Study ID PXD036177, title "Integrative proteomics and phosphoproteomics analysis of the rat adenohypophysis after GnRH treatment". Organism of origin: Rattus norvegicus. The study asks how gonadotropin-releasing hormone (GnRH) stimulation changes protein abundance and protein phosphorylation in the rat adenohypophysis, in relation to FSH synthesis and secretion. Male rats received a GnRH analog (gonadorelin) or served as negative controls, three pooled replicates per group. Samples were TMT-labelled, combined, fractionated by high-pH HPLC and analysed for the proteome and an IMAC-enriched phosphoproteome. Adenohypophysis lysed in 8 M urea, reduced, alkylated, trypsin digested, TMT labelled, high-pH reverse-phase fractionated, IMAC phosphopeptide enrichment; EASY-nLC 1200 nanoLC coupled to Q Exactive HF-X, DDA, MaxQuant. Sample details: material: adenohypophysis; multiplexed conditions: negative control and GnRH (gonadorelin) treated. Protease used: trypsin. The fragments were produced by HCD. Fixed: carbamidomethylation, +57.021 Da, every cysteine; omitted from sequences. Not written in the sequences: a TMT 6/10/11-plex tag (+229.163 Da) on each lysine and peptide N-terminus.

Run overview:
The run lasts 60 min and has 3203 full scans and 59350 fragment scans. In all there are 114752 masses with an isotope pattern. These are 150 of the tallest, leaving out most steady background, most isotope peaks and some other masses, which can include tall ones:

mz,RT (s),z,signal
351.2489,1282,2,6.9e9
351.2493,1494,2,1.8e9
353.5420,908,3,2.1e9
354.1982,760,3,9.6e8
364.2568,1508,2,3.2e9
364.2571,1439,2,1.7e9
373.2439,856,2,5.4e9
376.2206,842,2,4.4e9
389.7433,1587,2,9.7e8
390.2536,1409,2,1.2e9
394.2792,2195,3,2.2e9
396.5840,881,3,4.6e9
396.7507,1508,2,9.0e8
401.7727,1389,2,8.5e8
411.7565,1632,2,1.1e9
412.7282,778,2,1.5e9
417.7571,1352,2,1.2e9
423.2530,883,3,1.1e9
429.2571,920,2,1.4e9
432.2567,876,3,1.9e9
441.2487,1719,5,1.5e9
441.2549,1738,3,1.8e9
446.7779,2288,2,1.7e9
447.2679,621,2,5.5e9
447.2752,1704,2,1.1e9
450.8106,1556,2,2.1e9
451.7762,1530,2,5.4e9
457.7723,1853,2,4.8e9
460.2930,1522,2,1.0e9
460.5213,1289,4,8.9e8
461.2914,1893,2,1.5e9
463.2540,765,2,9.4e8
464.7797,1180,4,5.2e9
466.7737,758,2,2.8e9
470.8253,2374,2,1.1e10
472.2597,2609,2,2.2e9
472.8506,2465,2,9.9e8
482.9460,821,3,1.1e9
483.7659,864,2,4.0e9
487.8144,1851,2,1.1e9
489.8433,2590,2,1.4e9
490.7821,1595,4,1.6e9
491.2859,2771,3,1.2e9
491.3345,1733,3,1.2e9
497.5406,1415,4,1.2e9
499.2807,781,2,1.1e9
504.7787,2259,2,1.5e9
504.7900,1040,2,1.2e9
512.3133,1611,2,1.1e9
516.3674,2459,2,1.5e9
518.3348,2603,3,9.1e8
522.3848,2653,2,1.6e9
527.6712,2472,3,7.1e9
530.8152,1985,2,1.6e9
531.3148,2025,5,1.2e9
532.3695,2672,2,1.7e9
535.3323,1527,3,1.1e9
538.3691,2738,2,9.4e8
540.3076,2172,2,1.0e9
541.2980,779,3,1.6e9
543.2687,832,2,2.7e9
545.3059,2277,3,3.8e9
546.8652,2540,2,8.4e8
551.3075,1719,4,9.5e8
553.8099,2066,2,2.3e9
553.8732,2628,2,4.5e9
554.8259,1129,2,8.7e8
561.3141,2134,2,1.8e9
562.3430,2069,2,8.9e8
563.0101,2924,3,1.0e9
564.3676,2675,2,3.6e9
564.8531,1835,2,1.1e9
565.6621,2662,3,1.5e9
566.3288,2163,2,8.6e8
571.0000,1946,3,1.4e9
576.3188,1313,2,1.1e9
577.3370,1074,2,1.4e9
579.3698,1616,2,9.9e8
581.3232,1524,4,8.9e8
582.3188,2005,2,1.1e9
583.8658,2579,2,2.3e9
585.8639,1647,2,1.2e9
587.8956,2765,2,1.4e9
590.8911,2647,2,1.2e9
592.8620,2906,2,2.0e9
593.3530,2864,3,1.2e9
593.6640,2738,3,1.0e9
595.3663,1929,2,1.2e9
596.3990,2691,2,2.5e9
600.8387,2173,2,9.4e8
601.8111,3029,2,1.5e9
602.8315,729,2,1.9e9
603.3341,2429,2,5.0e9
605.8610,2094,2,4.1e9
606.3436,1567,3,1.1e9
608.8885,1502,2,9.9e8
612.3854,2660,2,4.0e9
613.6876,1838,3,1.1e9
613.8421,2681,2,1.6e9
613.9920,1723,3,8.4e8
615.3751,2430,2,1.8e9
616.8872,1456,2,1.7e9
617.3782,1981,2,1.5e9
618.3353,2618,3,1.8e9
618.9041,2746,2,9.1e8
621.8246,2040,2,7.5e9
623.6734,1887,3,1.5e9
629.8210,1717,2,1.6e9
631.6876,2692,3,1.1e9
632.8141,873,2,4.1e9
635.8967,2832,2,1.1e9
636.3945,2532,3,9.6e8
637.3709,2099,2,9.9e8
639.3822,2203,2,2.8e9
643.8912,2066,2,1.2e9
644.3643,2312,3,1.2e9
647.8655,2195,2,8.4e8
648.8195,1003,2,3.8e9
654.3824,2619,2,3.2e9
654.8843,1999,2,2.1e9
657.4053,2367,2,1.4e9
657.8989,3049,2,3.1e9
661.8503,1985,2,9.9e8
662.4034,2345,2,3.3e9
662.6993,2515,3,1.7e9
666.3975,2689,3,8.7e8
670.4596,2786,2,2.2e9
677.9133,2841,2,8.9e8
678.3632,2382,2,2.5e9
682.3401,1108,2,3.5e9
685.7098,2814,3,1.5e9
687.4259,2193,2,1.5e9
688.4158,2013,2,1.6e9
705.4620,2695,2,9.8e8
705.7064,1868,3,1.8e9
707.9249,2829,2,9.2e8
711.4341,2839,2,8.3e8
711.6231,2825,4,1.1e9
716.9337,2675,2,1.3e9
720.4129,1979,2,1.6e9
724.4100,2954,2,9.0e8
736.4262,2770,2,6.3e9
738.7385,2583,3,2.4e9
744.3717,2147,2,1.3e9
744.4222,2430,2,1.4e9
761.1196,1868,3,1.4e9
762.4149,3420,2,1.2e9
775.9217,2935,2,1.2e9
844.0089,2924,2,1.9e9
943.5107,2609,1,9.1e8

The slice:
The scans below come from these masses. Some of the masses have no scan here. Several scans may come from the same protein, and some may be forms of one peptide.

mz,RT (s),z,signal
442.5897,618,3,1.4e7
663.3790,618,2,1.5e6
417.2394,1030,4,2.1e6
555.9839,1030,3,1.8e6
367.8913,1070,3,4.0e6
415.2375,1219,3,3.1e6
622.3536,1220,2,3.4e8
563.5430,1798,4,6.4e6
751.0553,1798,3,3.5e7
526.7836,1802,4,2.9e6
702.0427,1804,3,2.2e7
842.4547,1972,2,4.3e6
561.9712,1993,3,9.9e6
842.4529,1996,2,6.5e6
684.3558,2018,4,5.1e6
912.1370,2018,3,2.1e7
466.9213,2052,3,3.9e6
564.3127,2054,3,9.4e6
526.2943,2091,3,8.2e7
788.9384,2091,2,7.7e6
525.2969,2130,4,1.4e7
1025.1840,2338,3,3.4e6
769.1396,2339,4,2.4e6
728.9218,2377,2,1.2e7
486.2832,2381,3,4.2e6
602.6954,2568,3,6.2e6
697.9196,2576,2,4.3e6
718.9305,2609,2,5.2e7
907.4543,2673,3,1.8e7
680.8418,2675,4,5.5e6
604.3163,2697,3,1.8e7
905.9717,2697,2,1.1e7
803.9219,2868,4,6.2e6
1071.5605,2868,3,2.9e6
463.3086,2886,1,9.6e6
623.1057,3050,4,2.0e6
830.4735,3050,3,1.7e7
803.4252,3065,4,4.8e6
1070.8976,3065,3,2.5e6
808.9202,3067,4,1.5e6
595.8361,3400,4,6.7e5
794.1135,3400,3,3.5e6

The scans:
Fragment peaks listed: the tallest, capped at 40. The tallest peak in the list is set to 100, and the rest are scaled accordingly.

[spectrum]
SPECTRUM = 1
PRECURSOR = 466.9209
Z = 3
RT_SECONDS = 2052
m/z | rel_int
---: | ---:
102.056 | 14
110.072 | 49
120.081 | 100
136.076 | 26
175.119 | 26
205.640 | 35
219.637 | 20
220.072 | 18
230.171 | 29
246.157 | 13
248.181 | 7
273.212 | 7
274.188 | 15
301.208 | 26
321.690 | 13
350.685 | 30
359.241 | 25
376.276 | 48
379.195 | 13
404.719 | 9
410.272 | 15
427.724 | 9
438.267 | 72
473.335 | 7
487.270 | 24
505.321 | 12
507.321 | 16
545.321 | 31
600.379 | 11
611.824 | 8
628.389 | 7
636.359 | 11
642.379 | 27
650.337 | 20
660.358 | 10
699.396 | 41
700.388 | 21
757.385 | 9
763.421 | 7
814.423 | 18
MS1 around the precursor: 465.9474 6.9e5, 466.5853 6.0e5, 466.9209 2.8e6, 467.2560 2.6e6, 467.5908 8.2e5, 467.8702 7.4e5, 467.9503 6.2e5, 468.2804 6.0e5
Suggested sequence: AHFDGPWIAR
Estimated confidence: secure, 99%
Protein: Unconventional myosin-VI (Myo6, A0A8I6ACM8)
Assigned peaks: Imm-H = 110.072 | Imm-F = 120.081 | y1 = 175.119 | b2²⁺ = 219.637 | cleaved tag = 230.171 | y2 = 246.157 | a1 = 273.212 | b1 = 301.208 | y5²⁺ = 321.690 | b4²⁺ = 350.685 | y3 = 359.241 | b5²⁺ = 379.195 | a2 = 410.272 | b6²⁺ = 427.724 | b2 = 438.267 | y4 = 545.321 | y5 = 642.379 | y6 = 699.396 | b5 = 757.385 | y7 = 814.423

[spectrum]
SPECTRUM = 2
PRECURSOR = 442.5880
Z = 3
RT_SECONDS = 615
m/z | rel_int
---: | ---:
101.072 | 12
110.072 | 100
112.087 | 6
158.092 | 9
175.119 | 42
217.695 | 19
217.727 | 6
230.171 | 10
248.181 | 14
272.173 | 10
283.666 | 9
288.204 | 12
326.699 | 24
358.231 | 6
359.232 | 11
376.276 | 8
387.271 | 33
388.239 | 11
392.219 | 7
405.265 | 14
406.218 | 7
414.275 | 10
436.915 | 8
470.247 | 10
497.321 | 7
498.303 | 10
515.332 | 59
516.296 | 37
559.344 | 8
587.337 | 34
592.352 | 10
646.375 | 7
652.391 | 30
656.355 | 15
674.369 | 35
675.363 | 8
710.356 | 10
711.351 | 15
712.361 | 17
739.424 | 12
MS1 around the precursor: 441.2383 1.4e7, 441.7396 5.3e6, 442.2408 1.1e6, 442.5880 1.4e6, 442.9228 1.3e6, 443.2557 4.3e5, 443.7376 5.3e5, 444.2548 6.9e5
Suggested sequence: GTQASHQVLR
Estimated confidence: secure, 99%
Protein: Transformation/transcription domain-associated protein (Predicted), isoform CRA_b (Trrap_predicted, A6K1G7)
Assigned peaks: Imm-Q = 101.072 | Imm-H = 110.072 | Imm-R-NH3 = 112.087 | y1-NH3 = 158.092 | y1 = 175.119 | cleaved tag = 230.171 | y2 = 288.204 | y5²⁺ = 326.699 | y3 = 387.271 | b2 = 388.239 | b6²⁺ = 406.218 | precursor-NH3³⁺ = 436.915 | b7²⁺ = 470.247 | y4-H2O = 497.321 | y4-NH3 = 498.303 | y4 = 515.332 | b3 = 516.296 | a4 = 559.344 | b4 = 587.337 | a5 = 646.375 | y5 = 652.391 | b5-H2O = 656.355 | b5 = 674.369 | y6 = 739.424

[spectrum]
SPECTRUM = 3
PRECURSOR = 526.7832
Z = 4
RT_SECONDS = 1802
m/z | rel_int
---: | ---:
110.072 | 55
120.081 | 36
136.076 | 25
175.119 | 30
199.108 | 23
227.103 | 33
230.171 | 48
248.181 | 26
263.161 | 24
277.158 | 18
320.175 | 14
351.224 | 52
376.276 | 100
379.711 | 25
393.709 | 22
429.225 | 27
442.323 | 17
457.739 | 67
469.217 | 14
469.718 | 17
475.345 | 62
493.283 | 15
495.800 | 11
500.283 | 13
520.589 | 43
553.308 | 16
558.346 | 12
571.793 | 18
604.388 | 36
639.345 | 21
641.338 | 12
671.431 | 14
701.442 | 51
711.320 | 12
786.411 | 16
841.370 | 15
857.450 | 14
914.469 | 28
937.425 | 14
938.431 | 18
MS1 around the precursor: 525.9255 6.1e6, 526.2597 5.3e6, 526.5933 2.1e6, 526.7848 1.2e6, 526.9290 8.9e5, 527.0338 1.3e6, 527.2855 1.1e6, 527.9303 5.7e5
Suggested sequence: HGGTGFAGIDSSSPEVK
Estimated confidence: secure, 99%
Protein: Poly(rC) binding protein 1 (Pcbp1, A0A8I6AH91)
Assigned peaks: Imm-H = 110.072 | Imm-F = 120.081 | int PE-CO = 199.108 | int PE = 227.103 | cleaved tag = 230.171 | b5²⁺ = 320.175 | y4²⁺ = 351.224 | y1 = 376.276 | b6²⁺ = 393.709 | b7²⁺ = 429.225 | b8²⁺ = 457.739 | y2 = 475.345 | b10²⁺ = 571.793 | y3 = 604.388 | b5 = 639.345 | y4 = 701.442 | b6 = 786.411 | b7 = 857.450 | b8 = 914.469

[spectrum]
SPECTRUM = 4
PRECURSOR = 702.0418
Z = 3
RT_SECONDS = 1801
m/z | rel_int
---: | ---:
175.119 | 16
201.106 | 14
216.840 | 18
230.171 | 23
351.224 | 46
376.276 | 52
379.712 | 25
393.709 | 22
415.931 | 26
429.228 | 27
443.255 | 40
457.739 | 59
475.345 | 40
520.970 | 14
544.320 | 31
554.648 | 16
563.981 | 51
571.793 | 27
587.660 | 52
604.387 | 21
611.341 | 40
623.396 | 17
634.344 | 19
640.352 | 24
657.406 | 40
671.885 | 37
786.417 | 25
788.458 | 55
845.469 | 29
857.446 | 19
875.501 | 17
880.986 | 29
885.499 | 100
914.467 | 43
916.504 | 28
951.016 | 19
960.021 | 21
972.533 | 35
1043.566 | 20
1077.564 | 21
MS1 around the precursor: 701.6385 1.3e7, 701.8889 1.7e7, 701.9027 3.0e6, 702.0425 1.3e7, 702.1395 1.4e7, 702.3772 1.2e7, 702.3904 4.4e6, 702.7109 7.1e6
Same neutral mass as scan 3, in a different charge state and at about the same time. Shared peaks include scan 3's b7²⁺, b8, b8²⁺, b10²⁺, y1, y2, y3 and y4²⁺.
Suggested sequence: HGGTGFAGIDSSSPEVK
Estimated confidence: secure, 99%
Protein: Poly(rC) binding protein 1 (Pcbp1, A0A8I6AH91)
Assigned peaks: cleaved tag = 230.171 | y4²⁺ = 351.224 | y1 = 376.276 | b6²⁺ = 393.709 | b7²⁺ = 429.228 | b8²⁺ = 457.739 | y2 = 475.345 | b10²⁺ = 571.793 | y3 = 604.387 | b6 = 786.417 | b7 = 857.446 | y6 = 875.501 | b8 = 914.467 | y8 = 1077.564

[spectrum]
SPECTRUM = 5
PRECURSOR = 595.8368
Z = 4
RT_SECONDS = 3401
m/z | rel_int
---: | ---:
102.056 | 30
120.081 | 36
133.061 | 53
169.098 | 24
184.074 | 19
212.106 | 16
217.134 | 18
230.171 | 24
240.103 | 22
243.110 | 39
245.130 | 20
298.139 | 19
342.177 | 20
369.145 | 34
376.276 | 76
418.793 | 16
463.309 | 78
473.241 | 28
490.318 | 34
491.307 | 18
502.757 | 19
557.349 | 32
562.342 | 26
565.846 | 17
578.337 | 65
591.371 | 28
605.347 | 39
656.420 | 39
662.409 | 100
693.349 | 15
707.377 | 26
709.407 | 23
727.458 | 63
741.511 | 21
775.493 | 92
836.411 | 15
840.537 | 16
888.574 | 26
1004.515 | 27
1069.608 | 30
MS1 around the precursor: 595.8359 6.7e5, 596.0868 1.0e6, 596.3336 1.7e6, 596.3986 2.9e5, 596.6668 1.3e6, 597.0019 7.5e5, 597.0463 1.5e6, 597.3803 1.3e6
Suggested sequence: TFLALINQVFPAEEDSK
Estimated confidence: secure, 99%
Protein: Unconventional myosin-VI (Myo6, A0A8I6ACM8)
Assigned peaks: Imm-E = 102.056 | Imm-F = 120.081 | int PA = 169.098 | int FP-CO = 217.134 | cleaved tag = 230.171 | int NQ = 243.110 | int FP = 245.130 | int PAE = 298.139 | int NQV = 342.177 | y1 = 376.276 | y2 = 463.309 | y7²⁺ = 502.757 | y3 = 578.337 | b3 = 591.371 | b4 = 662.409 | y4 = 707.377 | b5 = 775.493 | y5 = 836.411 | b6 = 888.574 | y7 = 1004.515

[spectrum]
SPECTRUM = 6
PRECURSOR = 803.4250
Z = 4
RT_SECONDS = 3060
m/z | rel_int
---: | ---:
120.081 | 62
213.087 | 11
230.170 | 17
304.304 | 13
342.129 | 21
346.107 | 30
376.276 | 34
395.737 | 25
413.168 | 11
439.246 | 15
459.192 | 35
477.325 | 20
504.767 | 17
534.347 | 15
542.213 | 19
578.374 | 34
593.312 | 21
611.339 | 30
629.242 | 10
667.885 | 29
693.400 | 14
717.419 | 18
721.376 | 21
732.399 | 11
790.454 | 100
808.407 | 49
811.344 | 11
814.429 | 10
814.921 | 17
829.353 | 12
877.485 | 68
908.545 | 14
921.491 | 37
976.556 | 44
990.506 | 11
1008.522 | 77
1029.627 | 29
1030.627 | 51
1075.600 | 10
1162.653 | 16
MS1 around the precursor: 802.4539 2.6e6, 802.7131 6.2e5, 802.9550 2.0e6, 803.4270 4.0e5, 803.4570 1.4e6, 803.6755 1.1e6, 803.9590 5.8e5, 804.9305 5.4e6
Suggested sequence: FTDQSLSPEDAESLSVLSVVSPDTTK
Estimated confidence: secure, 99%
Protein: Microtubule-associated protein 1A (Map1a, P34926)
Assigned peaks: Imm-F = 120.081 | int PD = 213.087 | cleaved tag = 230.170 | int PED = 342.129 | y1 = 376.276 | int PEDA = 413.168 | y6²⁺ = 439.246 | y2 = 477.325 | int PEDAE = 542.213 | y3 = 578.374 | b3 = 593.312 | int PEDAES = 629.242 | y4 = 693.400 | b4 = 721.376 | y5 = 790.454 | b5 = 808.407 | y6 = 877.485 | b6 = 921.491 | y7 = 976.556 | b7-H2O = 990.506 | b7 = 1008.522 | y9 = 1162.653

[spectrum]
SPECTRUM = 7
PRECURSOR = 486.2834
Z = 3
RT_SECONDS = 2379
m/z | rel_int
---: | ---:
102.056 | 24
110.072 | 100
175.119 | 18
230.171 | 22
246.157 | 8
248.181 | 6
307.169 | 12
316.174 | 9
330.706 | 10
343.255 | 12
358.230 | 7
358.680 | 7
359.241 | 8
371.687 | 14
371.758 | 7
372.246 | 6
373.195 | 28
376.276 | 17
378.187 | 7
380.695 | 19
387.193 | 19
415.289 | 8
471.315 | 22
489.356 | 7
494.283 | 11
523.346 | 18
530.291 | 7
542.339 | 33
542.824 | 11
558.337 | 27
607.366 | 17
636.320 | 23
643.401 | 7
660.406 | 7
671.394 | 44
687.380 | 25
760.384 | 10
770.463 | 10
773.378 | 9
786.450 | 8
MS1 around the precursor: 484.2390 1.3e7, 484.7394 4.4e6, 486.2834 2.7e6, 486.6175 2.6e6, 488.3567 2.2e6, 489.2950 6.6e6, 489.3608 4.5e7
Suggested sequence: IQAEVEAQLAR
Estimated confidence: secure, 99%
Protein: Unconventional myosin-VI (Myo6, A0A8I6ACM8)
Assigned peaks: Imm-E = 102.056 | y1 = 175.119 | cleaved tag = 230.171 | y2 = 246.157 | b1 = 343.255 | y3 = 359.241 | b2 = 471.315 | y5 = 558.337 | a4 = 643.401 | b4 = 671.394 | y6 = 687.380 | b5 = 770.463 | y7 = 786.450

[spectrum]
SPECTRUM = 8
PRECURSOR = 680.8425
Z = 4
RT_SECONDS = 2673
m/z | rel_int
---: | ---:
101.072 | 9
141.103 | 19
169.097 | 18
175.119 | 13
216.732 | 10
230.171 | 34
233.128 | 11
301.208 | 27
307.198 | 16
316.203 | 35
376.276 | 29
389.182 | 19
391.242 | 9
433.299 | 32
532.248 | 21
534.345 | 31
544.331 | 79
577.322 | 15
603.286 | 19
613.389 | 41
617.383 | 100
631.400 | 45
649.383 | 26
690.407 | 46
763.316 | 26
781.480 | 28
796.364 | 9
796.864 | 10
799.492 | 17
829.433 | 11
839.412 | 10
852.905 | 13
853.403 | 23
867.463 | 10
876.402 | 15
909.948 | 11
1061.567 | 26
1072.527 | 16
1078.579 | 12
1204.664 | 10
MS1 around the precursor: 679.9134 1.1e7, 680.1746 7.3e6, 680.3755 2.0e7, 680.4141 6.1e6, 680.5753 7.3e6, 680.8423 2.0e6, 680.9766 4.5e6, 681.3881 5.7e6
Suggested sequence: VM[Oxidation]TIPYQPMPASSPVICAGGQDR
Estimated confidence: probable, 90%
Protein: Poly(rC) binding protein 1 (Pcbp1, A0A8I6AH91)
Assigned peaks: Imm-Q = 101.072 | y1 = 175.119 | cleaved tag = 230.171 | int PYQ = 389.182 | y5 = 532.248 | b3 = 577.322 | y6 = 603.286 | b4 = 690.407 | y7 = 763.316 | y8 = 876.402 | y10 = 1072.527 | b7 = 1078.579

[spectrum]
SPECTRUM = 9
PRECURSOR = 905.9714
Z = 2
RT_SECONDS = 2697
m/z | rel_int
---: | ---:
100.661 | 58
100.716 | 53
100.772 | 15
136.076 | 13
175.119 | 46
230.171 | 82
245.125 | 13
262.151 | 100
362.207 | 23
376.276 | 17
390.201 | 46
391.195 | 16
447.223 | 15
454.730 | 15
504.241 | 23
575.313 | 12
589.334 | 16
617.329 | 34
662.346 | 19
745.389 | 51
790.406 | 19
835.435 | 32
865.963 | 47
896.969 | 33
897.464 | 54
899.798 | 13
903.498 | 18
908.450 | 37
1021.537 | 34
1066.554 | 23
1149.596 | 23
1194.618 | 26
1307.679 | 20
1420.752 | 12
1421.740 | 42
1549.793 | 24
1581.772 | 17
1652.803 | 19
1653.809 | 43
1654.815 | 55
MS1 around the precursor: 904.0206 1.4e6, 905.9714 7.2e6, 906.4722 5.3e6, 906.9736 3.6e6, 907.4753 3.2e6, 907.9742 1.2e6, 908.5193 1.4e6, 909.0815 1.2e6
Suggested sequence: CGGIQYLQSAIESR
Estimated confidence: secure, 99%
Protein: Unconventional myosin-VI (Myo6, A0A8I6ACM8)
Assigned peaks: Imm-Y = 136.076 | y1 = 175.119 | cleaved tag = 230.171 | y2-NH3 = 245.125 | y2 = 262.151 | a1 = 362.207 | b1 = 390.201 | y3 = 391.195 | b2 = 447.223 | b3 = 504.241 | y5 = 575.313 | a4 = 589.334 | b4 = 617.329 | y6 = 662.346 | b5 = 745.389 | y7 = 790.406 | precursor-H2O²⁺ = 896.969 | precursor-NH3²⁺ = 897.464 | y8 = 903.498 | b6 = 908.450 | b7 = 1021.537 | y9 = 1066.554 | b8 = 1149.596 | y10 = 1194.618 | b11 = 1420.752 | y13 = 1421.740 | b12 = 1549.793

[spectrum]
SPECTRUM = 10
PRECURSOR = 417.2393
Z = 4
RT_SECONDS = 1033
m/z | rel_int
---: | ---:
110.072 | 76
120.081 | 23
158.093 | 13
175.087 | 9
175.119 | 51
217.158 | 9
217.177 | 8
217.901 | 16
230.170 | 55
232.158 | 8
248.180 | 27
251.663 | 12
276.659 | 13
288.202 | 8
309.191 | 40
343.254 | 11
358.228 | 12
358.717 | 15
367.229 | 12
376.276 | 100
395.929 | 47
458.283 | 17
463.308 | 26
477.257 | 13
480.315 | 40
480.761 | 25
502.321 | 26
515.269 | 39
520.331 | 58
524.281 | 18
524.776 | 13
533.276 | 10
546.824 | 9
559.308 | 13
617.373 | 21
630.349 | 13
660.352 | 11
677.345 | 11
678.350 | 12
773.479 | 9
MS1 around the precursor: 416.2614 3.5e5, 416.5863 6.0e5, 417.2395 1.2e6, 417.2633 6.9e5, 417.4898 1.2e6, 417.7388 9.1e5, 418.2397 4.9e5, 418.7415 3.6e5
Suggested sequence: LHHVDESVGSK
Estimated confidence: secure, 99%
Protein: Mineralization regulator ANKH (Ankh, P58366)
Assigned peaks: Imm-H = 110.072 | cleaved tag = 230.170 | y2²⁺ = 232.158 | y3-H2O²⁺ = 251.663 | b3²⁺ = 309.191 | b1 = 343.254 | b4²⁺ = 358.717 | y1 = 376.276 | y2 = 463.308 | b2 = 480.315 | b6²⁺ = 480.761 | y3-H2O = 502.321 | b7-H2O²⁺ = 515.269 | y3 = 520.331 | b7²⁺ = 524.281 | b3 = 617.373

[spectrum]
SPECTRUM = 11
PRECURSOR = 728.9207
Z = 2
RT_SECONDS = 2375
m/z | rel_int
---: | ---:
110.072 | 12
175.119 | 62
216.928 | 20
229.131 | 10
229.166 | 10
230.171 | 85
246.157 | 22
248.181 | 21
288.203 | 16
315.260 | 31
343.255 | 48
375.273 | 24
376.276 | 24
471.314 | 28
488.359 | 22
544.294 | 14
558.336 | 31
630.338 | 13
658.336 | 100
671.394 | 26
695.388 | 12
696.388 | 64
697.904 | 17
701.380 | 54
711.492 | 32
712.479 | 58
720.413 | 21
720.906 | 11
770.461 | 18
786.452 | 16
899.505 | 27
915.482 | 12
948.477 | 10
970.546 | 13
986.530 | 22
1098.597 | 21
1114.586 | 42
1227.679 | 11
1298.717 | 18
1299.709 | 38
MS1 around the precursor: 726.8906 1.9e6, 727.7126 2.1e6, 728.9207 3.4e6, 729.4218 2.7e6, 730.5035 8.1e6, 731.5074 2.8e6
The same neutral mass as scan 7, in a different charge state and at about the same time. Shared peaks include scan 7's b1, b2, b4, b5, y1, y2, y5 and y7.
Suggested sequence: IQAEVEAQLAR
Estimated confidence: secure, 99%
Protein: Unconventional myosin-VI (Myo6, A0A8I6ACM8)
Assigned peaks: y1 = 175.119 | y2-NH3 = 229.131 | cleaved tag = 230.171 | y2 = 246.157 | a1 = 315.260 | b1 = 343.255 | b2 = 471.314 | y5 = 558.336 | b4 = 671.394 | precursor-NH3²⁺ = 720.413 | b5 = 770.461 | y7 = 786.452 | b6 = 899.505 | y8 = 915.482 | b7 = 970.546 | y9 = 986.530 | b8 = 1098.597 | y10 = 1114.586

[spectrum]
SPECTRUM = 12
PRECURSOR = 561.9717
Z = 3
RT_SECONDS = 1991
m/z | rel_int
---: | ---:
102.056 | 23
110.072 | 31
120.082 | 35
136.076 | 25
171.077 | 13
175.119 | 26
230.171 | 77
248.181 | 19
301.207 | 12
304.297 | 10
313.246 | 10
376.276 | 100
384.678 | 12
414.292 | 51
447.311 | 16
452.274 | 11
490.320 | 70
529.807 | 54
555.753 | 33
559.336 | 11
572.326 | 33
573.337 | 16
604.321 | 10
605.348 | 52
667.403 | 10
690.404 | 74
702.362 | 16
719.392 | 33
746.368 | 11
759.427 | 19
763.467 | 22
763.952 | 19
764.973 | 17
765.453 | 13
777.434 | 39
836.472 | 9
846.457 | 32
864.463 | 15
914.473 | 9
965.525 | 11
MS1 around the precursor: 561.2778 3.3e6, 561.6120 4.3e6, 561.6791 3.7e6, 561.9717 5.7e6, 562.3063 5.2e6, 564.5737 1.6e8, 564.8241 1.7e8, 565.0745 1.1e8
Suggested sequence: ALFESSTNN[Deamidated]NK
Estimated confidence: probable, 95%
Protein: Unconventional myosin-VI (Myo6, A0A8I6ACM8)
Assigned peaks: Imm-E = 102.056 | Imm-F = 120.082 | cleaved tag = 230.171 | b1 = 301.207 | y1 = 376.276 | b2 = 414.292 | y2 = 490.320 | y3 = 605.348 | b4 = 690.404 | y4-NH3 = 702.362 | y4 = 719.392 | b5-H2O = 759.427 | b5 = 777.434 | a6 = 836.472 | b6-H2O = 846.457 | b6 = 864.463 | b7 = 965.525

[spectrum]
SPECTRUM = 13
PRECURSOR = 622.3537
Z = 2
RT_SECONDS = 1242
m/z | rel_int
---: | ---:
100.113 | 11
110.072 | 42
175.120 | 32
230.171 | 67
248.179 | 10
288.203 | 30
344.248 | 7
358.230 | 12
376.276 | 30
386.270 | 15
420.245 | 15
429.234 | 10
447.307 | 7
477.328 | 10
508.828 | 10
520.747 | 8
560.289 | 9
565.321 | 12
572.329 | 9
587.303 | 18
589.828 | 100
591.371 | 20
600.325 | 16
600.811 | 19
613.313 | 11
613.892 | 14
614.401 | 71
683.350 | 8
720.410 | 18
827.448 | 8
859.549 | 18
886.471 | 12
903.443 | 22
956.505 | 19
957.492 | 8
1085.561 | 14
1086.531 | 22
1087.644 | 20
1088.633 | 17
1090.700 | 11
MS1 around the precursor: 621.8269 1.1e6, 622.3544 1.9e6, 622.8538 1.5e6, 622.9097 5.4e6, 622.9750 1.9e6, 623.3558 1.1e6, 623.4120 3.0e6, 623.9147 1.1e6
Suggested sequence: QGANINEIR
Estimated confidence: secure, 99%
Protein: Poly(rC) binding protein 1 (Pcbp1, A0A8I6AH91)
Assigned peaks: y1 = 175.120 | cleaved tag = 230.171 | y2 = 288.203 | b1 = 358.230 | b4 = 600.325 | b6 = 827.448 | y8 = 886.471 | b7 = 956.505

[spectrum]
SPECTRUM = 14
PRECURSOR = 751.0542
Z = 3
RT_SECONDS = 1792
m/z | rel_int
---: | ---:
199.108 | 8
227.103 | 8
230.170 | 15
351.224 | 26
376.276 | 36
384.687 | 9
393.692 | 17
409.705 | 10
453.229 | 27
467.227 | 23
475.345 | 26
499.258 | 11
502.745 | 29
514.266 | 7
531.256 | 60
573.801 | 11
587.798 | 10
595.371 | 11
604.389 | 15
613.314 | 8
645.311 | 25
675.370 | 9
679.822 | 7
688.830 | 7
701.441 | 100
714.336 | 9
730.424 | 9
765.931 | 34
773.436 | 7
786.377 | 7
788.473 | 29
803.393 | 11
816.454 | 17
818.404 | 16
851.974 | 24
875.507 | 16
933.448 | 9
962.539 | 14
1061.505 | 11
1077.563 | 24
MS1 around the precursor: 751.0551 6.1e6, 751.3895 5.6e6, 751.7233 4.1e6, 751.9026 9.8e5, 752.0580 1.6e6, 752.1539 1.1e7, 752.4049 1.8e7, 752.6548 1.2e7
Relative to scan 3, the neutral mass is about 147.04 Da heavier. Shared peaks include scan 3's y1, y2, y3, y4 and y4²⁺. Moved by the same mass, divided by the ion's charge: that scan's b5 to 786.377 (b6 here), b5²⁺ to 393.692 (b6²⁺ here), b6 to 933.448 (b7 here), b6²⁺ to 467.227 (b7²⁺ here), b7²⁺ to 502.745 (b8²⁺ here).
Suggested sequence: M[Oxidation]HGGTGFAGIDSSSPEVK
Estimated confidence: secure, 98%
Protein: Poly(rC) binding protein 1 (Pcbp1, A0A8I6AH91)
Assigned peaks: int PE-CO = 199.108 | int PE = 227.103 | cleaved tag = 230.170 | y4²⁺ = 351.224 | y1 = 376.276 | b6-H2O²⁺ = 384.687 | b6²⁺ = 393.692 | b7²⁺ = 467.227 | y2 = 475.345 | b8²⁺ = 502.745 | b2 = 514.266 | b9²⁺ = 531.256 | b10²⁺ = 587.798 | y3 = 604.389 | b11²⁺ = 645.311 | b12-H2O²⁺ = 679.822 | b12²⁺ = 688.830 | y4 = 701.441 | b6 = 786.377 | y5 = 788.473 | y6 = 875.507 | b7 = 933.448 | y7 = 962.539 | b9 = 1061.505 | y8 = 1077.563

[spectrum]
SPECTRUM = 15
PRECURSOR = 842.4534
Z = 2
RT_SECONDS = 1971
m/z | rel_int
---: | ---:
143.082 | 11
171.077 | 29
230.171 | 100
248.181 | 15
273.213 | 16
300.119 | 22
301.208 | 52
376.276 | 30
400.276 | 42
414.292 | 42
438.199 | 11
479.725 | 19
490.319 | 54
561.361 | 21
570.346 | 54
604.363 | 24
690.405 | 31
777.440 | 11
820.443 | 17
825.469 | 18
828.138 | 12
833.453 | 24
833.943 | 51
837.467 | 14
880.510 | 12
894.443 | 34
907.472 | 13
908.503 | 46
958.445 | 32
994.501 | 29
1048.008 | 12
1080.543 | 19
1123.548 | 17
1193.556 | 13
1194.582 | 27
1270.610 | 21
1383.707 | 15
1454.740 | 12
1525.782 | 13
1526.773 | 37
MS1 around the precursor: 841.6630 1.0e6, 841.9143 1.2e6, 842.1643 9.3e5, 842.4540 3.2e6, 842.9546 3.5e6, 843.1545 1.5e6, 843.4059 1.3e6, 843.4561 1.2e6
Same neutral mass as scan 12, at another charge and at about the same time. A modification may sit on another residue here, which would move the fragments between the two sites. The peaks in common include scan 12's b1, b2, b4, b5, y1 and y2.
Suggested sequence: ALFESSTN[Deamidated]NNK
Estimated confidence: probable, 95%
Protein: Unconventional myosin-VI (Myo6, A0A8I6ACM8)
Assigned peaks: cleaved tag = 230.171 | a1 = 273.213 | b1 = 301.208 | y1 = 376.276 | b2 = 414.292 | y2 = 490.319 | b3 = 561.361 | y3 = 604.363 | b4 = 690.405 | b5 = 777.440 | y5 = 820.443 | precursor-H2O²⁺ = 833.453 | precursor-NH3²⁺ = 833.943 | y6 = 907.472 | y7 = 994.501 | b8 = 1080.543 | y8 = 1123.548 | b9 = 1194.582 | y9 = 1270.610 | y10 = 1383.707

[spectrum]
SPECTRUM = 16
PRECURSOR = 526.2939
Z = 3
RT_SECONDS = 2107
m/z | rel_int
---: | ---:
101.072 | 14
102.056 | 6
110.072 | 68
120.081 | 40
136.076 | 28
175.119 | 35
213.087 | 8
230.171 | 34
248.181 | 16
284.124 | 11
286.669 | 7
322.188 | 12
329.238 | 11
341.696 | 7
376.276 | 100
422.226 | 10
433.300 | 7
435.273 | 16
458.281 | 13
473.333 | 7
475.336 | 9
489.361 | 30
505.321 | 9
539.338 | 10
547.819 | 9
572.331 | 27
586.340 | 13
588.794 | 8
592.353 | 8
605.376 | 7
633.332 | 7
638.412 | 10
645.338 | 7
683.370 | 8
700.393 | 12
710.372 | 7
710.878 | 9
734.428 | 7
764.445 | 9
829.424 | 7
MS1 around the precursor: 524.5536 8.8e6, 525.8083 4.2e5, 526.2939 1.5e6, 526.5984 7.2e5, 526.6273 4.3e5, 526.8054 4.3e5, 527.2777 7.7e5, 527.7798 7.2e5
Suggested sequence: NLRDDEGFIIR
Estimated confidence: secure, 99%
Protein: Unconventional myosin-VI (Myo6, A0A8I6ACM8)
Assigned peaks: Imm-E = 102.056 | Imm-F = 120.081 | y1 = 175.119 | cleaved tag = 230.171 | b5²⁺ = 422.226 | b8²⁺ = 588.794 | y5 = 605.376 | b9²⁺ = 645.338 | y6 = 734.428

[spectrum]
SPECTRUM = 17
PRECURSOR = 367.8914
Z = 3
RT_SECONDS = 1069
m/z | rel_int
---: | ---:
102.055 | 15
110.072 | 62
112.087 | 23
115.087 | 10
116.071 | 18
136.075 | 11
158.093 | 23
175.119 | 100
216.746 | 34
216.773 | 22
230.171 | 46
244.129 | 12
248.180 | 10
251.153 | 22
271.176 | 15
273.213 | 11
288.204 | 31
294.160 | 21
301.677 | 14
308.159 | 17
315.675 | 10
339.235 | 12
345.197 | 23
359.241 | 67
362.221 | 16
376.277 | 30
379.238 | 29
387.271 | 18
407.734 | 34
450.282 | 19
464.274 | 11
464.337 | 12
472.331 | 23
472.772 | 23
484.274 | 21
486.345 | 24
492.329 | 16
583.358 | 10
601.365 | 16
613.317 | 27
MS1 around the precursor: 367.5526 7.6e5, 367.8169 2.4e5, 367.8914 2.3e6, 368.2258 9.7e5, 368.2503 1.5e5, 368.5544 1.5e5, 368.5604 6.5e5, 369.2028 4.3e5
Suggested sequence: DRELALR
Estimated confidence: secure, 99%
Protein: Unconventional myosin-VI (Myo6, A0A8I6ACM8)
Assigned peaks: Imm-E = 102.055 | Imm-R-NH3 = 112.087 | y1-NH3 = 158.093 | y1 = 175.119 | cleaved tag = 230.171 | b2²⁺ = 251.153 | y2-NH3 = 271.176 | y2 = 288.204 | b3²⁺ = 315.675 | b1 = 345.197 | y3 = 359.241 | y6²⁺ = 379.238 | b5²⁺ = 407.734 | b6²⁺ = 464.274 | b2-NH3 = 484.274 | y5-H2O = 583.358 | y5 = 601.365 | b3-NH3 = 613.317

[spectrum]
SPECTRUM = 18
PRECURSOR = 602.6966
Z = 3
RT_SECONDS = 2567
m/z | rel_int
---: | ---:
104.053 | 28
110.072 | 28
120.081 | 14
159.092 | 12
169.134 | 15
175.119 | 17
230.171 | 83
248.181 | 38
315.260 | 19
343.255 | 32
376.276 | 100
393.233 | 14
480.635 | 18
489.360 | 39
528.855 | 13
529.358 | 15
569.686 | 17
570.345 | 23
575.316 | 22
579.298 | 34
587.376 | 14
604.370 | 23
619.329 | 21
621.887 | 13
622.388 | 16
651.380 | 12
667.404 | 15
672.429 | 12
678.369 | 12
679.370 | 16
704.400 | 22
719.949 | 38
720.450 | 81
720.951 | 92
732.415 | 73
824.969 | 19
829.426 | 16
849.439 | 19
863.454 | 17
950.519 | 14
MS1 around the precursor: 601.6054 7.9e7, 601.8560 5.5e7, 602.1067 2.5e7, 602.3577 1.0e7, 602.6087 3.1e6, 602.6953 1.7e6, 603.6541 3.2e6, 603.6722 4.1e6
Suggested sequence: IPFIRPADQYK
Estimated confidence: uncertain, 55%
Protein: Unconventional myosin-VI (Myo6, A0A8I6ACM8), if the peptide is right
Assigned peaks: Imm-F = 120.081 | cleaved tag = 230.171 | a1 = 315.260 | b1 = 343.255 | y1 = 376.276 | b8²⁺ = 570.345 | b3 = 587.376 | y3 = 667.404 | y10²⁺ = 732.415 | y6 = 950.519

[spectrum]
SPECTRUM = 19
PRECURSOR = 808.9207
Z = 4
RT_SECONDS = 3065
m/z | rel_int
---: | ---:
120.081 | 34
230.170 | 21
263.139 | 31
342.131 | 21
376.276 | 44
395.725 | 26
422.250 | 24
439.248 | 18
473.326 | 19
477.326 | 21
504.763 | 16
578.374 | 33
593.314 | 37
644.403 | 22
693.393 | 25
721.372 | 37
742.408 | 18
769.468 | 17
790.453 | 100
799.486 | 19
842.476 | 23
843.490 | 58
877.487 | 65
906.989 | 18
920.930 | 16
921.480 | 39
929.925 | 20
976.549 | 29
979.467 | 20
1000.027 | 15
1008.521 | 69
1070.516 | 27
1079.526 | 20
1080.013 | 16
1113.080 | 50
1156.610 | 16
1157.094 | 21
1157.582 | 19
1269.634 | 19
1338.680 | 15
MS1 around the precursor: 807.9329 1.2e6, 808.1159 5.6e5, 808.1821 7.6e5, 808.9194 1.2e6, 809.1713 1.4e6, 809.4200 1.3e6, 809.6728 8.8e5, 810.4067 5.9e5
Suggested sequence: unknown

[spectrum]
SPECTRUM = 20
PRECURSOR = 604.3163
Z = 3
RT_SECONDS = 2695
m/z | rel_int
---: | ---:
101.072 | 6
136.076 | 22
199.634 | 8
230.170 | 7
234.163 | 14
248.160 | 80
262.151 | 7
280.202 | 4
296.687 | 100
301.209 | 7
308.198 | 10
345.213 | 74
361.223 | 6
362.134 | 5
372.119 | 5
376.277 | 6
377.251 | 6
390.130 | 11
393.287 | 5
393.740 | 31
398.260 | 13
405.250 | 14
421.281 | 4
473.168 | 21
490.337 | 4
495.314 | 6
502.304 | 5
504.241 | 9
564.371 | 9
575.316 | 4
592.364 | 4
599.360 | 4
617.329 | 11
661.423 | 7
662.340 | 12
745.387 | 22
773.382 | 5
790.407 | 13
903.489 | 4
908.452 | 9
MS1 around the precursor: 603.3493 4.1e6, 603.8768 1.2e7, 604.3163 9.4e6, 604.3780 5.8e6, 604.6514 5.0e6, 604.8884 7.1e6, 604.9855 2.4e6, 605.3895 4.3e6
The same neutral mass as scan 9, in a different charge state and at about the same time. Recurring here: scan 9's b3, b4, b5, b6, y2, y5, y7 and y8.
Suggested sequence: CGGIQYLQSAIESR
Estimated confidence: secure, 99%
Protein: Unconventional myosin-VI (Myo6, A0A8I6ACM8)
Assigned peaks: Imm-Q = 101.072 | Imm-Y = 136.076 | cleaved tag = 230.170 | y2 = 262.151 | b3 = 504.241 | y5 = 575.316 | b4 = 617.329 | b5 = 745.387 | y7-NH3 = 773.382 | y7 = 790.407 | y8 = 903.489 | b6 = 908.452

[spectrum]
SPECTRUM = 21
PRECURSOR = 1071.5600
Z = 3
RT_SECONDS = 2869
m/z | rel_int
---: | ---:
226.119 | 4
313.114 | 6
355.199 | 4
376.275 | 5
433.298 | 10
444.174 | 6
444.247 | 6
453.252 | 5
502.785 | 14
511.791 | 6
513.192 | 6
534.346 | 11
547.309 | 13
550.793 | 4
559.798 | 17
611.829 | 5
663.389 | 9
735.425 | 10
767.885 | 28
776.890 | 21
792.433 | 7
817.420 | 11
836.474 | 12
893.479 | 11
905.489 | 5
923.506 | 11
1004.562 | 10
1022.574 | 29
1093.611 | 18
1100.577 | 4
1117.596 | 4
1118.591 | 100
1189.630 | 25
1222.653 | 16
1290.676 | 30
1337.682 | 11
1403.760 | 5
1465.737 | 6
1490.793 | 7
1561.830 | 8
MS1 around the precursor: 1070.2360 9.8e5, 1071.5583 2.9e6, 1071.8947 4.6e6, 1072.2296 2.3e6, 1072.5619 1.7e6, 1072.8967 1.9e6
Suggested sequence: LSSFATSVAEDQSVASLTAPQTEETGK
Estimated confidence: secure, 99%
Protein: Microtubule-associated protein 1A (Map1a, P34926)
Assigned peaks: int PQ = 226.119 | y1 = 376.275 | y2 = 433.298 | int AEDQ = 444.174 | y3 = 534.346 | y8-H2O²⁺ = 550.793 | y8²⁺ = 559.798 | y4 = 663.389 | b5 = 735.425 | y5 = 792.433 | b6 = 836.474 | y6 = 893.479 | b7-H2O = 905.489 | b7 = 923.506 | b8-H2O = 1004.562 | b8 = 1022.574 | b9 = 1093.611 | y8-H2O = 1100.577 | y8 = 1118.591 | y9 = 1189.630 | b10 = 1222.653 | y10 = 1290.676 | b11 = 1337.682 | y11 = 1403.760 | b12 = 1465.737 | y12 = 1490.793 | y13 = 1561.830

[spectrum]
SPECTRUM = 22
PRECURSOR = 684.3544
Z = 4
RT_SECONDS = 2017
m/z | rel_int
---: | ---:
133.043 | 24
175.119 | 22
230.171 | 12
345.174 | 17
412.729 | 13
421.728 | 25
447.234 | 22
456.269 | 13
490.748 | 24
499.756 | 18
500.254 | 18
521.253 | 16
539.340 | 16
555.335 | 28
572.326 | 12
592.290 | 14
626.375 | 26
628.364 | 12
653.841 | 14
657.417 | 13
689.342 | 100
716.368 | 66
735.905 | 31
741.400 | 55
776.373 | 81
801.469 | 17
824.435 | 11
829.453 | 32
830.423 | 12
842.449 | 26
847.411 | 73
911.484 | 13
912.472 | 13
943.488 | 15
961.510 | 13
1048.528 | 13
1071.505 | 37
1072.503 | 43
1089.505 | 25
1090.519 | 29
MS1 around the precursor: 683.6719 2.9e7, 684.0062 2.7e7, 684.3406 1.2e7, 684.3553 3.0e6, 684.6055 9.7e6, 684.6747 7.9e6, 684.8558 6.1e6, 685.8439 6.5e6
Suggested sequence: LEEDINSSM[Oxidation]TNSTAASRPPVTLR
Estimated confidence: probable, 90%
Protein: Poly(rC) binding protein 1 (Pcbp1, A0A8I6AH91)
Assigned peaks: y1 = 175.119 | cleaved tag = 230.171 | y12²⁺ = 628.364 | b4 = 716.368 | y14²⁺ = 735.905 | b5 = 829.453 | b6 = 943.488
Looks chimeric with: PEVADTCSLASPASVCR [z=3] - b2 = 456.269 | y4 = 521.253 | b3 = 555.335 | y5 = 592.290 | b4 = 626.375 | y6 = 689.342 | b5 = 741.400 | y7 = 776.373 | b6 = 842.449 | y8 = 847.411 | b8 = 1089.505

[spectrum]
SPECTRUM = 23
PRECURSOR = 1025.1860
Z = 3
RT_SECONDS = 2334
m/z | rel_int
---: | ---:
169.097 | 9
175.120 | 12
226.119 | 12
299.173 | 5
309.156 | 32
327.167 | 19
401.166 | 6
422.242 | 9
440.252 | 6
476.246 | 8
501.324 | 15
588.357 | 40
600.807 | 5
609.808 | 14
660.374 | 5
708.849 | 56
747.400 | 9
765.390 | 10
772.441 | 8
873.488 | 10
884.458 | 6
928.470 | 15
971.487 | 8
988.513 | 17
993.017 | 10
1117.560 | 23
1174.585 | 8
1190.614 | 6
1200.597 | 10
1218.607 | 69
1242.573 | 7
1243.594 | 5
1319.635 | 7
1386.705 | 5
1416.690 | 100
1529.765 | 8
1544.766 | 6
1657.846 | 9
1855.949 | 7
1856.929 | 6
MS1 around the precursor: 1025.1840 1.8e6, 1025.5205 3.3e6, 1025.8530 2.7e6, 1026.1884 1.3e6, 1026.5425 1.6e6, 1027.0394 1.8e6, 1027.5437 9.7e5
Suggested sequence: ATVSPSTDETPAGTLPGGSFSHSALSVDR
Estimated confidence: secure, 99%
Protein: Microtubule-associated protein 1A (Map1a, P34926)
Assigned peaks: int PA = 169.097 | y1 = 175.120 | int PAG = 226.119 | int TPAG = 327.167 | int PSTD = 401.166 | int PAGTL = 440.252 | y4 = 476.246 | b3 = 501.324 | b4 = 588.357 | y6 = 660.374 | y14²⁺ = 708.849 | y7 = 747.400 | y15²⁺ = 765.390 | b6 = 772.441 | b7 = 873.488 | y8 = 884.458 | y19²⁺ = 928.470 | y9 = 971.487 | b8 = 988.513 | b9 = 1117.560 | a10 = 1190.614 | b10-H2O = 1200.597 | b10 = 1218.607 | y25²⁺ = 1243.594 | y13 = 1319.635 | b12 = 1386.705 | y14 = 1416.690 | y15 = 1529.765 | b14 = 1544.766 | b15 = 1657.846

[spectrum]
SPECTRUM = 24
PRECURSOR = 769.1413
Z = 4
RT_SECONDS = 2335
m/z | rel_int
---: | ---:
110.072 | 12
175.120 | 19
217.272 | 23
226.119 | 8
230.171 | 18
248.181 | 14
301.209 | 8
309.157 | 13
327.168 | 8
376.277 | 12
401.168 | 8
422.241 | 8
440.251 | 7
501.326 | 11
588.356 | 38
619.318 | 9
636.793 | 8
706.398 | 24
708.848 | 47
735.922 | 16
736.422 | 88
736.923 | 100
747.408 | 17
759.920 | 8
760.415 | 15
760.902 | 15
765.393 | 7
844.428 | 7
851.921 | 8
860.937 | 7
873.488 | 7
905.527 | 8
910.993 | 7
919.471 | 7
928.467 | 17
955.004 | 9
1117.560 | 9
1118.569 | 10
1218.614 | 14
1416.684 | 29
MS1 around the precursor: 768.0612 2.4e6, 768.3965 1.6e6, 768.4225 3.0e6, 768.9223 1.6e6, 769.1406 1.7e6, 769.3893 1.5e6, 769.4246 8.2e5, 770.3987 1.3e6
The same neutral mass as scan 23, in a different charge state and at about the same time. Shared peaks include that scan's b9, b10, y1, y7, y14, y14²⁺, y15²⁺ and y19²⁺.
Suggested sequence: ATVSPSTDETPAGTLPGGSFSHSALSVDR
Estimated confidence: probable, 90%
Protein: Microtubule-associated protein 1A (Map1a, P34926)
Assigned peaks: Imm-H = 110.072 | y1 = 175.120 | int PAG = 226.119 | cleaved tag = 230.171 | b1 = 301.209 | int TPAG = 327.168 | int PSTD = 401.168 | int PAGTL = 440.251 | b3 = 501.326 | b4 = 588.356 | y19³⁺ = 619.318 | y14²⁺ = 708.848 | y7 = 747.408 | y15²⁺ = 765.393 | y17²⁺ = 844.428 | b7 = 873.488 | y19-H2O²⁺ = 919.471 | y19²⁺ = 928.467 | b9 = 1117.560 | y10 = 1118.569 | b10 = 1218.614 | y14 = 1416.684

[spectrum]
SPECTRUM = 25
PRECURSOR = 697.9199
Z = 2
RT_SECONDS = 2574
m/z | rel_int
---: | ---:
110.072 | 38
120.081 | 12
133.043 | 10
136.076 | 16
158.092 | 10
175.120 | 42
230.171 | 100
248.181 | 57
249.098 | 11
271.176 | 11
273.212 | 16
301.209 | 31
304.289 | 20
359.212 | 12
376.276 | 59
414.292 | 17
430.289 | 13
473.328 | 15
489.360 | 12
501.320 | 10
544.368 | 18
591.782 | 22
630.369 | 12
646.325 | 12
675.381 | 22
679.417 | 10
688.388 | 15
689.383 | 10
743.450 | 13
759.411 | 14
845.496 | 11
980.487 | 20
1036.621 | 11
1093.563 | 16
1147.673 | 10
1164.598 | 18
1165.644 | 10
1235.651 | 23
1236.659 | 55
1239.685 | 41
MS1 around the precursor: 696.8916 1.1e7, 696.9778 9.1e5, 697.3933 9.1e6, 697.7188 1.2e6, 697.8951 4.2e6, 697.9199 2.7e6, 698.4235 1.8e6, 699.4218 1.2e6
Suggested sequence: ESEALFLK
Estimated confidence: secure, 99%
Protein: Protein O-mannosyl-transferase TMTC4 (Tmtc4, F1MAQ6)
Assigned peaks: Imm-F = 120.081 | cleaved tag = 230.171 | b1 = 359.212 | y1 = 376.276 | y2 = 489.360 | b4 = 646.325 | b5 = 759.411 | y7 = 1036.621

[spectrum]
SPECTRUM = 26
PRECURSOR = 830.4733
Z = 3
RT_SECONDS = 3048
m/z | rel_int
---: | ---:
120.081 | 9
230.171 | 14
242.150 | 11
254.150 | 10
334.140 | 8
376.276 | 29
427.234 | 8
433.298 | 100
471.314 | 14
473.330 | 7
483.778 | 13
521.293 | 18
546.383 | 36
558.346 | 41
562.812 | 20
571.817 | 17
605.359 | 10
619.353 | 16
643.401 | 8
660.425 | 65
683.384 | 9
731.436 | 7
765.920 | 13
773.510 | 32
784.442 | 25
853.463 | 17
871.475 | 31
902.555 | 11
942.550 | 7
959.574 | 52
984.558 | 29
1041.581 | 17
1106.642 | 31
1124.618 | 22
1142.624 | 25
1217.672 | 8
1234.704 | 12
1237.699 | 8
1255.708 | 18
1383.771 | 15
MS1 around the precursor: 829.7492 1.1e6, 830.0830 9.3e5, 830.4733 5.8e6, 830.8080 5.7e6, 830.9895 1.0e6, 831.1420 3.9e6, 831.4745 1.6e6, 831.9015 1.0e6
Suggested sequence: QLSPESLGTLQFGELNLGK
Estimated confidence: secure, 99%
Protein: Microtubule-associated protein 1A (Map1a, P34926)
Assigned peaks: Imm-F = 120.081 | cleaved tag = 230.171 | int LQ = 242.150 | int FGE = 334.140 | y1 = 376.276 | y2 = 433.298 | b2 = 471.314 | y3 = 546.383 | b3 = 558.346 | y4-NH3 = 643.401 | y4 = 660.425 | y5 = 773.510 | b5 = 784.442 | b6-H2O = 853.463 | b6 = 871.475 | y6 = 902.555 | y7-NH3 = 942.550 | y7 = 959.574 | b7 = 984.558 | b8 = 1041.581 | y8 = 1106.642 | b9-H2O = 1124.618 | b9 = 1142.624 | y9-NH3 = 1217.672 | y9 = 1234.704 | b10-H2O = 1237.699 | b10 = 1255.708 | b11 = 1383.771

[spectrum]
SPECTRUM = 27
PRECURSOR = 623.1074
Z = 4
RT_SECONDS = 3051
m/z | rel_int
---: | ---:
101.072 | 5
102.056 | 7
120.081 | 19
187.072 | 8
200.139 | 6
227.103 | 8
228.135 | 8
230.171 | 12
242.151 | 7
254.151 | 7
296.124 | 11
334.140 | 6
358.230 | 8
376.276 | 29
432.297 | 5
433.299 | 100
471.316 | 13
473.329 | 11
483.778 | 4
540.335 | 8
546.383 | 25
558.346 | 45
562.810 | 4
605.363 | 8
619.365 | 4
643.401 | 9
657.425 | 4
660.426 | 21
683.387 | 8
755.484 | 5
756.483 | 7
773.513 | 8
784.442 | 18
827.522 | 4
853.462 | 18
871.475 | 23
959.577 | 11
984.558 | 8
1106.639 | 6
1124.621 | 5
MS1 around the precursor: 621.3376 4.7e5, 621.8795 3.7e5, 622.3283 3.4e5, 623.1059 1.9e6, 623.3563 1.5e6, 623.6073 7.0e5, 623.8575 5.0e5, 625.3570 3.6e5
The same neutral mass as scan 26, at another charge and at about the same time. Recurring here: scan 26's b7, y1, y2, y3, y4, y5, y7 and y8.
Suggested sequence: QLSPESLGTLQFGELNLGK
Estimated confidence: secure, 99%
Protein: Microtubule-associated protein 1A (Map1a, P34926)
Assigned peaks: Imm-Q = 101.072 | Imm-E = 102.056 | Imm-F = 120.081 | int GE = 187.072 | int LN-CO = 200.139 | int PE = 227.103 | int LN = 228.135 | cleaved tag = 230.171 | int LQ = 242.151 | int FGE = 334.140 | b1 = 358.230 | y1 = 376.276 | y2 = 433.299 | b2 = 471.316 | b3-H2O = 540.335 | y3 = 546.383 | b3 = 558.346 | y4-NH3 = 643.401 | y4 = 660.426 | y5-NH3 = 756.483 | y5 = 773.513 | b5 = 784.442 | b6-H2O = 853.462 | b6 = 871.475 | y7 = 959.577 | b7 = 984.558 | y8 = 1106.639 | b9-H2O = 1124.621

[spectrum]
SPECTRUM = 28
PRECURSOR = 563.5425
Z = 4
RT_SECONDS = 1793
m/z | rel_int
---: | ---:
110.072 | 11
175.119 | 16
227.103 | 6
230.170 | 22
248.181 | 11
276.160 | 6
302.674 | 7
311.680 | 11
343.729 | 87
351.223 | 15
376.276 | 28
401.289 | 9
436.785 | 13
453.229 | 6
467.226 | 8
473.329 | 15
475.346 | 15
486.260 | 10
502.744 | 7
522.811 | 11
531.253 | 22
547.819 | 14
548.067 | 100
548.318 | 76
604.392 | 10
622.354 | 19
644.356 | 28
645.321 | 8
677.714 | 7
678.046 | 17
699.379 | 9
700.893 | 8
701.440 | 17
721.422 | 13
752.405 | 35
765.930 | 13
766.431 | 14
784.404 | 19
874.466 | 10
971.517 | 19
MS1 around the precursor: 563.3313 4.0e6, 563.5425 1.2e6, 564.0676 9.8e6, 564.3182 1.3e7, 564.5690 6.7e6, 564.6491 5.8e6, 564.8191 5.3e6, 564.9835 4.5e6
Same neutral mass as scan 14, in a different charge state and at about the same time. Recurring here: scan 14's b7²⁺, b8²⁺, b9²⁺, y1, y2, y3, y4 and y4²⁺.
Suggested sequence: M[Oxidation]HGGTGFAGIDSSSPEVK
Estimated confidence: probable, 90%
Protein: Poly(rC) binding protein 1 (Pcbp1, A0A8I6AH91)
Assigned peaks: Imm-H = 110.072 | cleaved tag = 230.170 | y4²⁺ = 351.223 | y1 = 376.276 | b7²⁺ = 467.226 | y2 = 475.346 | b8²⁺ = 502.744 | b9²⁺ = 531.253 | y3 = 604.392 | y4 = 701.440

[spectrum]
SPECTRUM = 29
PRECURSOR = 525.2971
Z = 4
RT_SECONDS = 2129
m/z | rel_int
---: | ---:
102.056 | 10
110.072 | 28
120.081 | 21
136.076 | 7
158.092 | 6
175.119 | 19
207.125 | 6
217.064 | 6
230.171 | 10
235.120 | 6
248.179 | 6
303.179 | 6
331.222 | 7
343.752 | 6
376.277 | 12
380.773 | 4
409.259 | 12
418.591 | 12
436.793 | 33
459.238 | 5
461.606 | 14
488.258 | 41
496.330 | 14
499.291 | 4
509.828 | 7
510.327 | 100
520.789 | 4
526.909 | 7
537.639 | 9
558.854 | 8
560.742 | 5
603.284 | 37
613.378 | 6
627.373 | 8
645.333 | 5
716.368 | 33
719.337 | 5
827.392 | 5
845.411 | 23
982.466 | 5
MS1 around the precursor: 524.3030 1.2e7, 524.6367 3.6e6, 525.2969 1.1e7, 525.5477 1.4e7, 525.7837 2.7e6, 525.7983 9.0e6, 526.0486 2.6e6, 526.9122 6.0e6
Suggested sequence: KVWFPHELDGQGAR
Estimated confidence: secure, 99%
Protein: Microtubule-associated protein 1A (Map1a, P34926)
Assigned peaks: Imm-E = 102.056 | Imm-H = 110.072 | Imm-F = 120.081 | y1-NH3 = 158.092 | y1 = 175.119 | int PH-CO = 207.125 | cleaved tag = 230.171 | int PH = 235.120 | y3 = 303.179 | b2²⁺ = 343.752 | b6³⁺ = 418.591 | b3²⁺ = 436.793 | b7³⁺ = 461.606 | y5 = 488.258 | b4²⁺ = 510.327 | precursor-H2O⁴⁺ = 520.789 | b9³⁺ = 537.639 | b5²⁺ = 558.854 | y6 = 603.284 | b6²⁺ = 627.373 | y7 = 716.368 | y8-H2O = 827.392 | y8 = 845.411 | y9 = 982.466

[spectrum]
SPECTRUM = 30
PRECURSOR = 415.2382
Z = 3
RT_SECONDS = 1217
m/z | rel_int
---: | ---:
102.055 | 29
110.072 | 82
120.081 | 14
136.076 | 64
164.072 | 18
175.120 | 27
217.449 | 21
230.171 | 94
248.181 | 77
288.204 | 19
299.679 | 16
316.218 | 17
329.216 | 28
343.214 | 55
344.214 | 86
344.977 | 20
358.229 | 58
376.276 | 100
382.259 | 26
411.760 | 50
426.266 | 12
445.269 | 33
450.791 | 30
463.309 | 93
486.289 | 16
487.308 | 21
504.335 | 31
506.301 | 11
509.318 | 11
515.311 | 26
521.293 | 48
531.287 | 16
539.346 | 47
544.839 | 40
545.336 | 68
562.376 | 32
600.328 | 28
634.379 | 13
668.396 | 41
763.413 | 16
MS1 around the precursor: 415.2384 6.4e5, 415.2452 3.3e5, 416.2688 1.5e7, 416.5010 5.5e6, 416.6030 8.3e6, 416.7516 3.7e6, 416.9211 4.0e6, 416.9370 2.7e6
Same neutral mass as scan 13, in a different charge state and at about the same time. Shared peaks include scan 13's b1, b4, y1 and y2.
Suggested sequence: QGANINEIR
Estimated confidence: probable, 90%
Protein: Poly(rC) binding protein 1 (Pcbp1, A0A8I6AH91)
Assigned peaks: Imm-E = 102.055 | y1 = 175.120 | cleaved tag = 230.171 | y2 = 288.204 | b1 = 358.229 | b3 = 486.289 | y4 = 531.287 | b4 = 600.328

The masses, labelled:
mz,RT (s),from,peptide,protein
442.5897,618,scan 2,GTQASHQVLR,"Transformation/transcription domain-associated protein (Predicted), isoform CRA_b (A6K1G7)"
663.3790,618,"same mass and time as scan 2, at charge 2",GTQASHQVLR,"Transformation/transcription domain-associated protein (Predicted), isoform CRA_b (A6K1G7)"
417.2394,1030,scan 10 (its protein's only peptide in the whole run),LHHVDESVGSK,Ankh (rests on one peptide)
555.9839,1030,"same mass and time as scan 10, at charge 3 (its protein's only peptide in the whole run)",LHHVDESVGSK,Ankh (rests on one peptide)
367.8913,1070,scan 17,DRELALR,Myo6
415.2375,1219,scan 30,QGANINEIR,Pcbp1
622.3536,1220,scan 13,QGANINEIR,Pcbp1
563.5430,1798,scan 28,M[Oxidation]HGGTGFAGIDSSSPEVK,Pcbp1
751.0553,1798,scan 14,M[Oxidation]HGGTGFAGIDSSSPEVK,Pcbp1
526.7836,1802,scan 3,HGGTGFAGIDSSSPEVK,Pcbp1
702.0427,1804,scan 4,HGGTGFAGIDSSSPEVK,Pcbp1
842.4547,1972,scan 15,ALFESSTN[Deamidated]NNK,Myo6
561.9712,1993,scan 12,ALFESSTNN[Deamidated]NK,Myo6
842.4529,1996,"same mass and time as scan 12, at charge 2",ALFESSTNN[Deamidated]NK,Myo6
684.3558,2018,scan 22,LEEDINSSM[Oxidation]TNSTAASRPPVTLR,Pcbp1
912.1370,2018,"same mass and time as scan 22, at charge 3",LEEDINSSM[Oxidation]TNSTAASRPPVTLR,Pcbp1
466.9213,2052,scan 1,AHFDGPWIAR,Myo6
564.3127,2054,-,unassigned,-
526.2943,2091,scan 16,NLRDDEGFIIR,Myo6
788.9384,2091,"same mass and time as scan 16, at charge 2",NLRDDEGFIIR,Myo6
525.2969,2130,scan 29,KVWFPHELDGQGAR,Map1a
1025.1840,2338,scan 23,ATVSPSTDETPAGTLPGGSFSHSALSVDR,Map1a
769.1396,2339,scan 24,ATVSPSTDETPAGTLPGGSFSHSALSVDR,Map1a
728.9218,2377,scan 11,IQAEVEAQLAR,Myo6
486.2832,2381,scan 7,IQAEVEAQLAR,Myo6
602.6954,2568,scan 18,IPFIRPADQYK (uncertain),"Myo6, if the peptide is right"
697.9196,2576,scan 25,ESEALFLK,Tmtc4
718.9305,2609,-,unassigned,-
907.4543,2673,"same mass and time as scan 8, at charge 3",VM[Oxidation]TIPYQPMPASSPVICAGGQDR,Pcbp1
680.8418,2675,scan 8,VM[Oxidation]TIPYQPMPASSPVICAGGQDR,Pcbp1
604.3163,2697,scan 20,CGGIQYLQSAIESR,Myo6
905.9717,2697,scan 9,CGGIQYLQSAIESR,Myo6
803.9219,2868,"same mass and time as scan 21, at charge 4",LSSFATSVAEDQSVASLTAPQTEETGK,Map1a
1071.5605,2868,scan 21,LSSFATSVAEDQSVASLTAPQTEETGK,Map1a
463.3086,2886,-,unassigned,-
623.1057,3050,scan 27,QLSPESLGTLQFGELNLGK,Map1a
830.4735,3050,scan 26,QLSPESLGTLQFGELNLGK,Map1a
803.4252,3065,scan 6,FTDQSLSPEDAESLSVLSVVSPDTTK,Map1a
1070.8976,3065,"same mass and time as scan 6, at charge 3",FTDQSLSPEDAESLSVLSVVSPDTTK,Map1a
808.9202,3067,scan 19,unassigned,-
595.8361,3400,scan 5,TFLALINQVFPAEEDSK,Myo6
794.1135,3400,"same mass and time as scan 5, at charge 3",TFLALINQVFPAEEDSK,Myo6

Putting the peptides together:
- Scans 1, 5, 7, 9, 11, 12, 15, 16, 17 and 20: 7 peptides of Unconventional myosin-VI (Myo6, A0A8I6ACM8). These scans cover residues 40-56, 570-580, 619-629, 981-991, 1009-1015, 1204-1213 and 1265-1278 of its 1294 residues. Scan 18 may belong here too.
- Scans 3, 4, 8, 13, 14, 22, 28 and 30: 5 peptides of Poly(rC) binding protein 1 (Pcbp1, A0A8I6AH91). These scans cover residues 79-101, 178-200, 251-268 and 298-306 of its 356 residues.
- Scans 6, 21, 23, 24, 26, 27 and 29: 5 peptides of Microtubule-associated protein 1A (Map1a, P34926). These scans cover residues 836-862, 1128-1153, 1204-1222, 1249-1277 and 1672-1685 of its 2774 residues.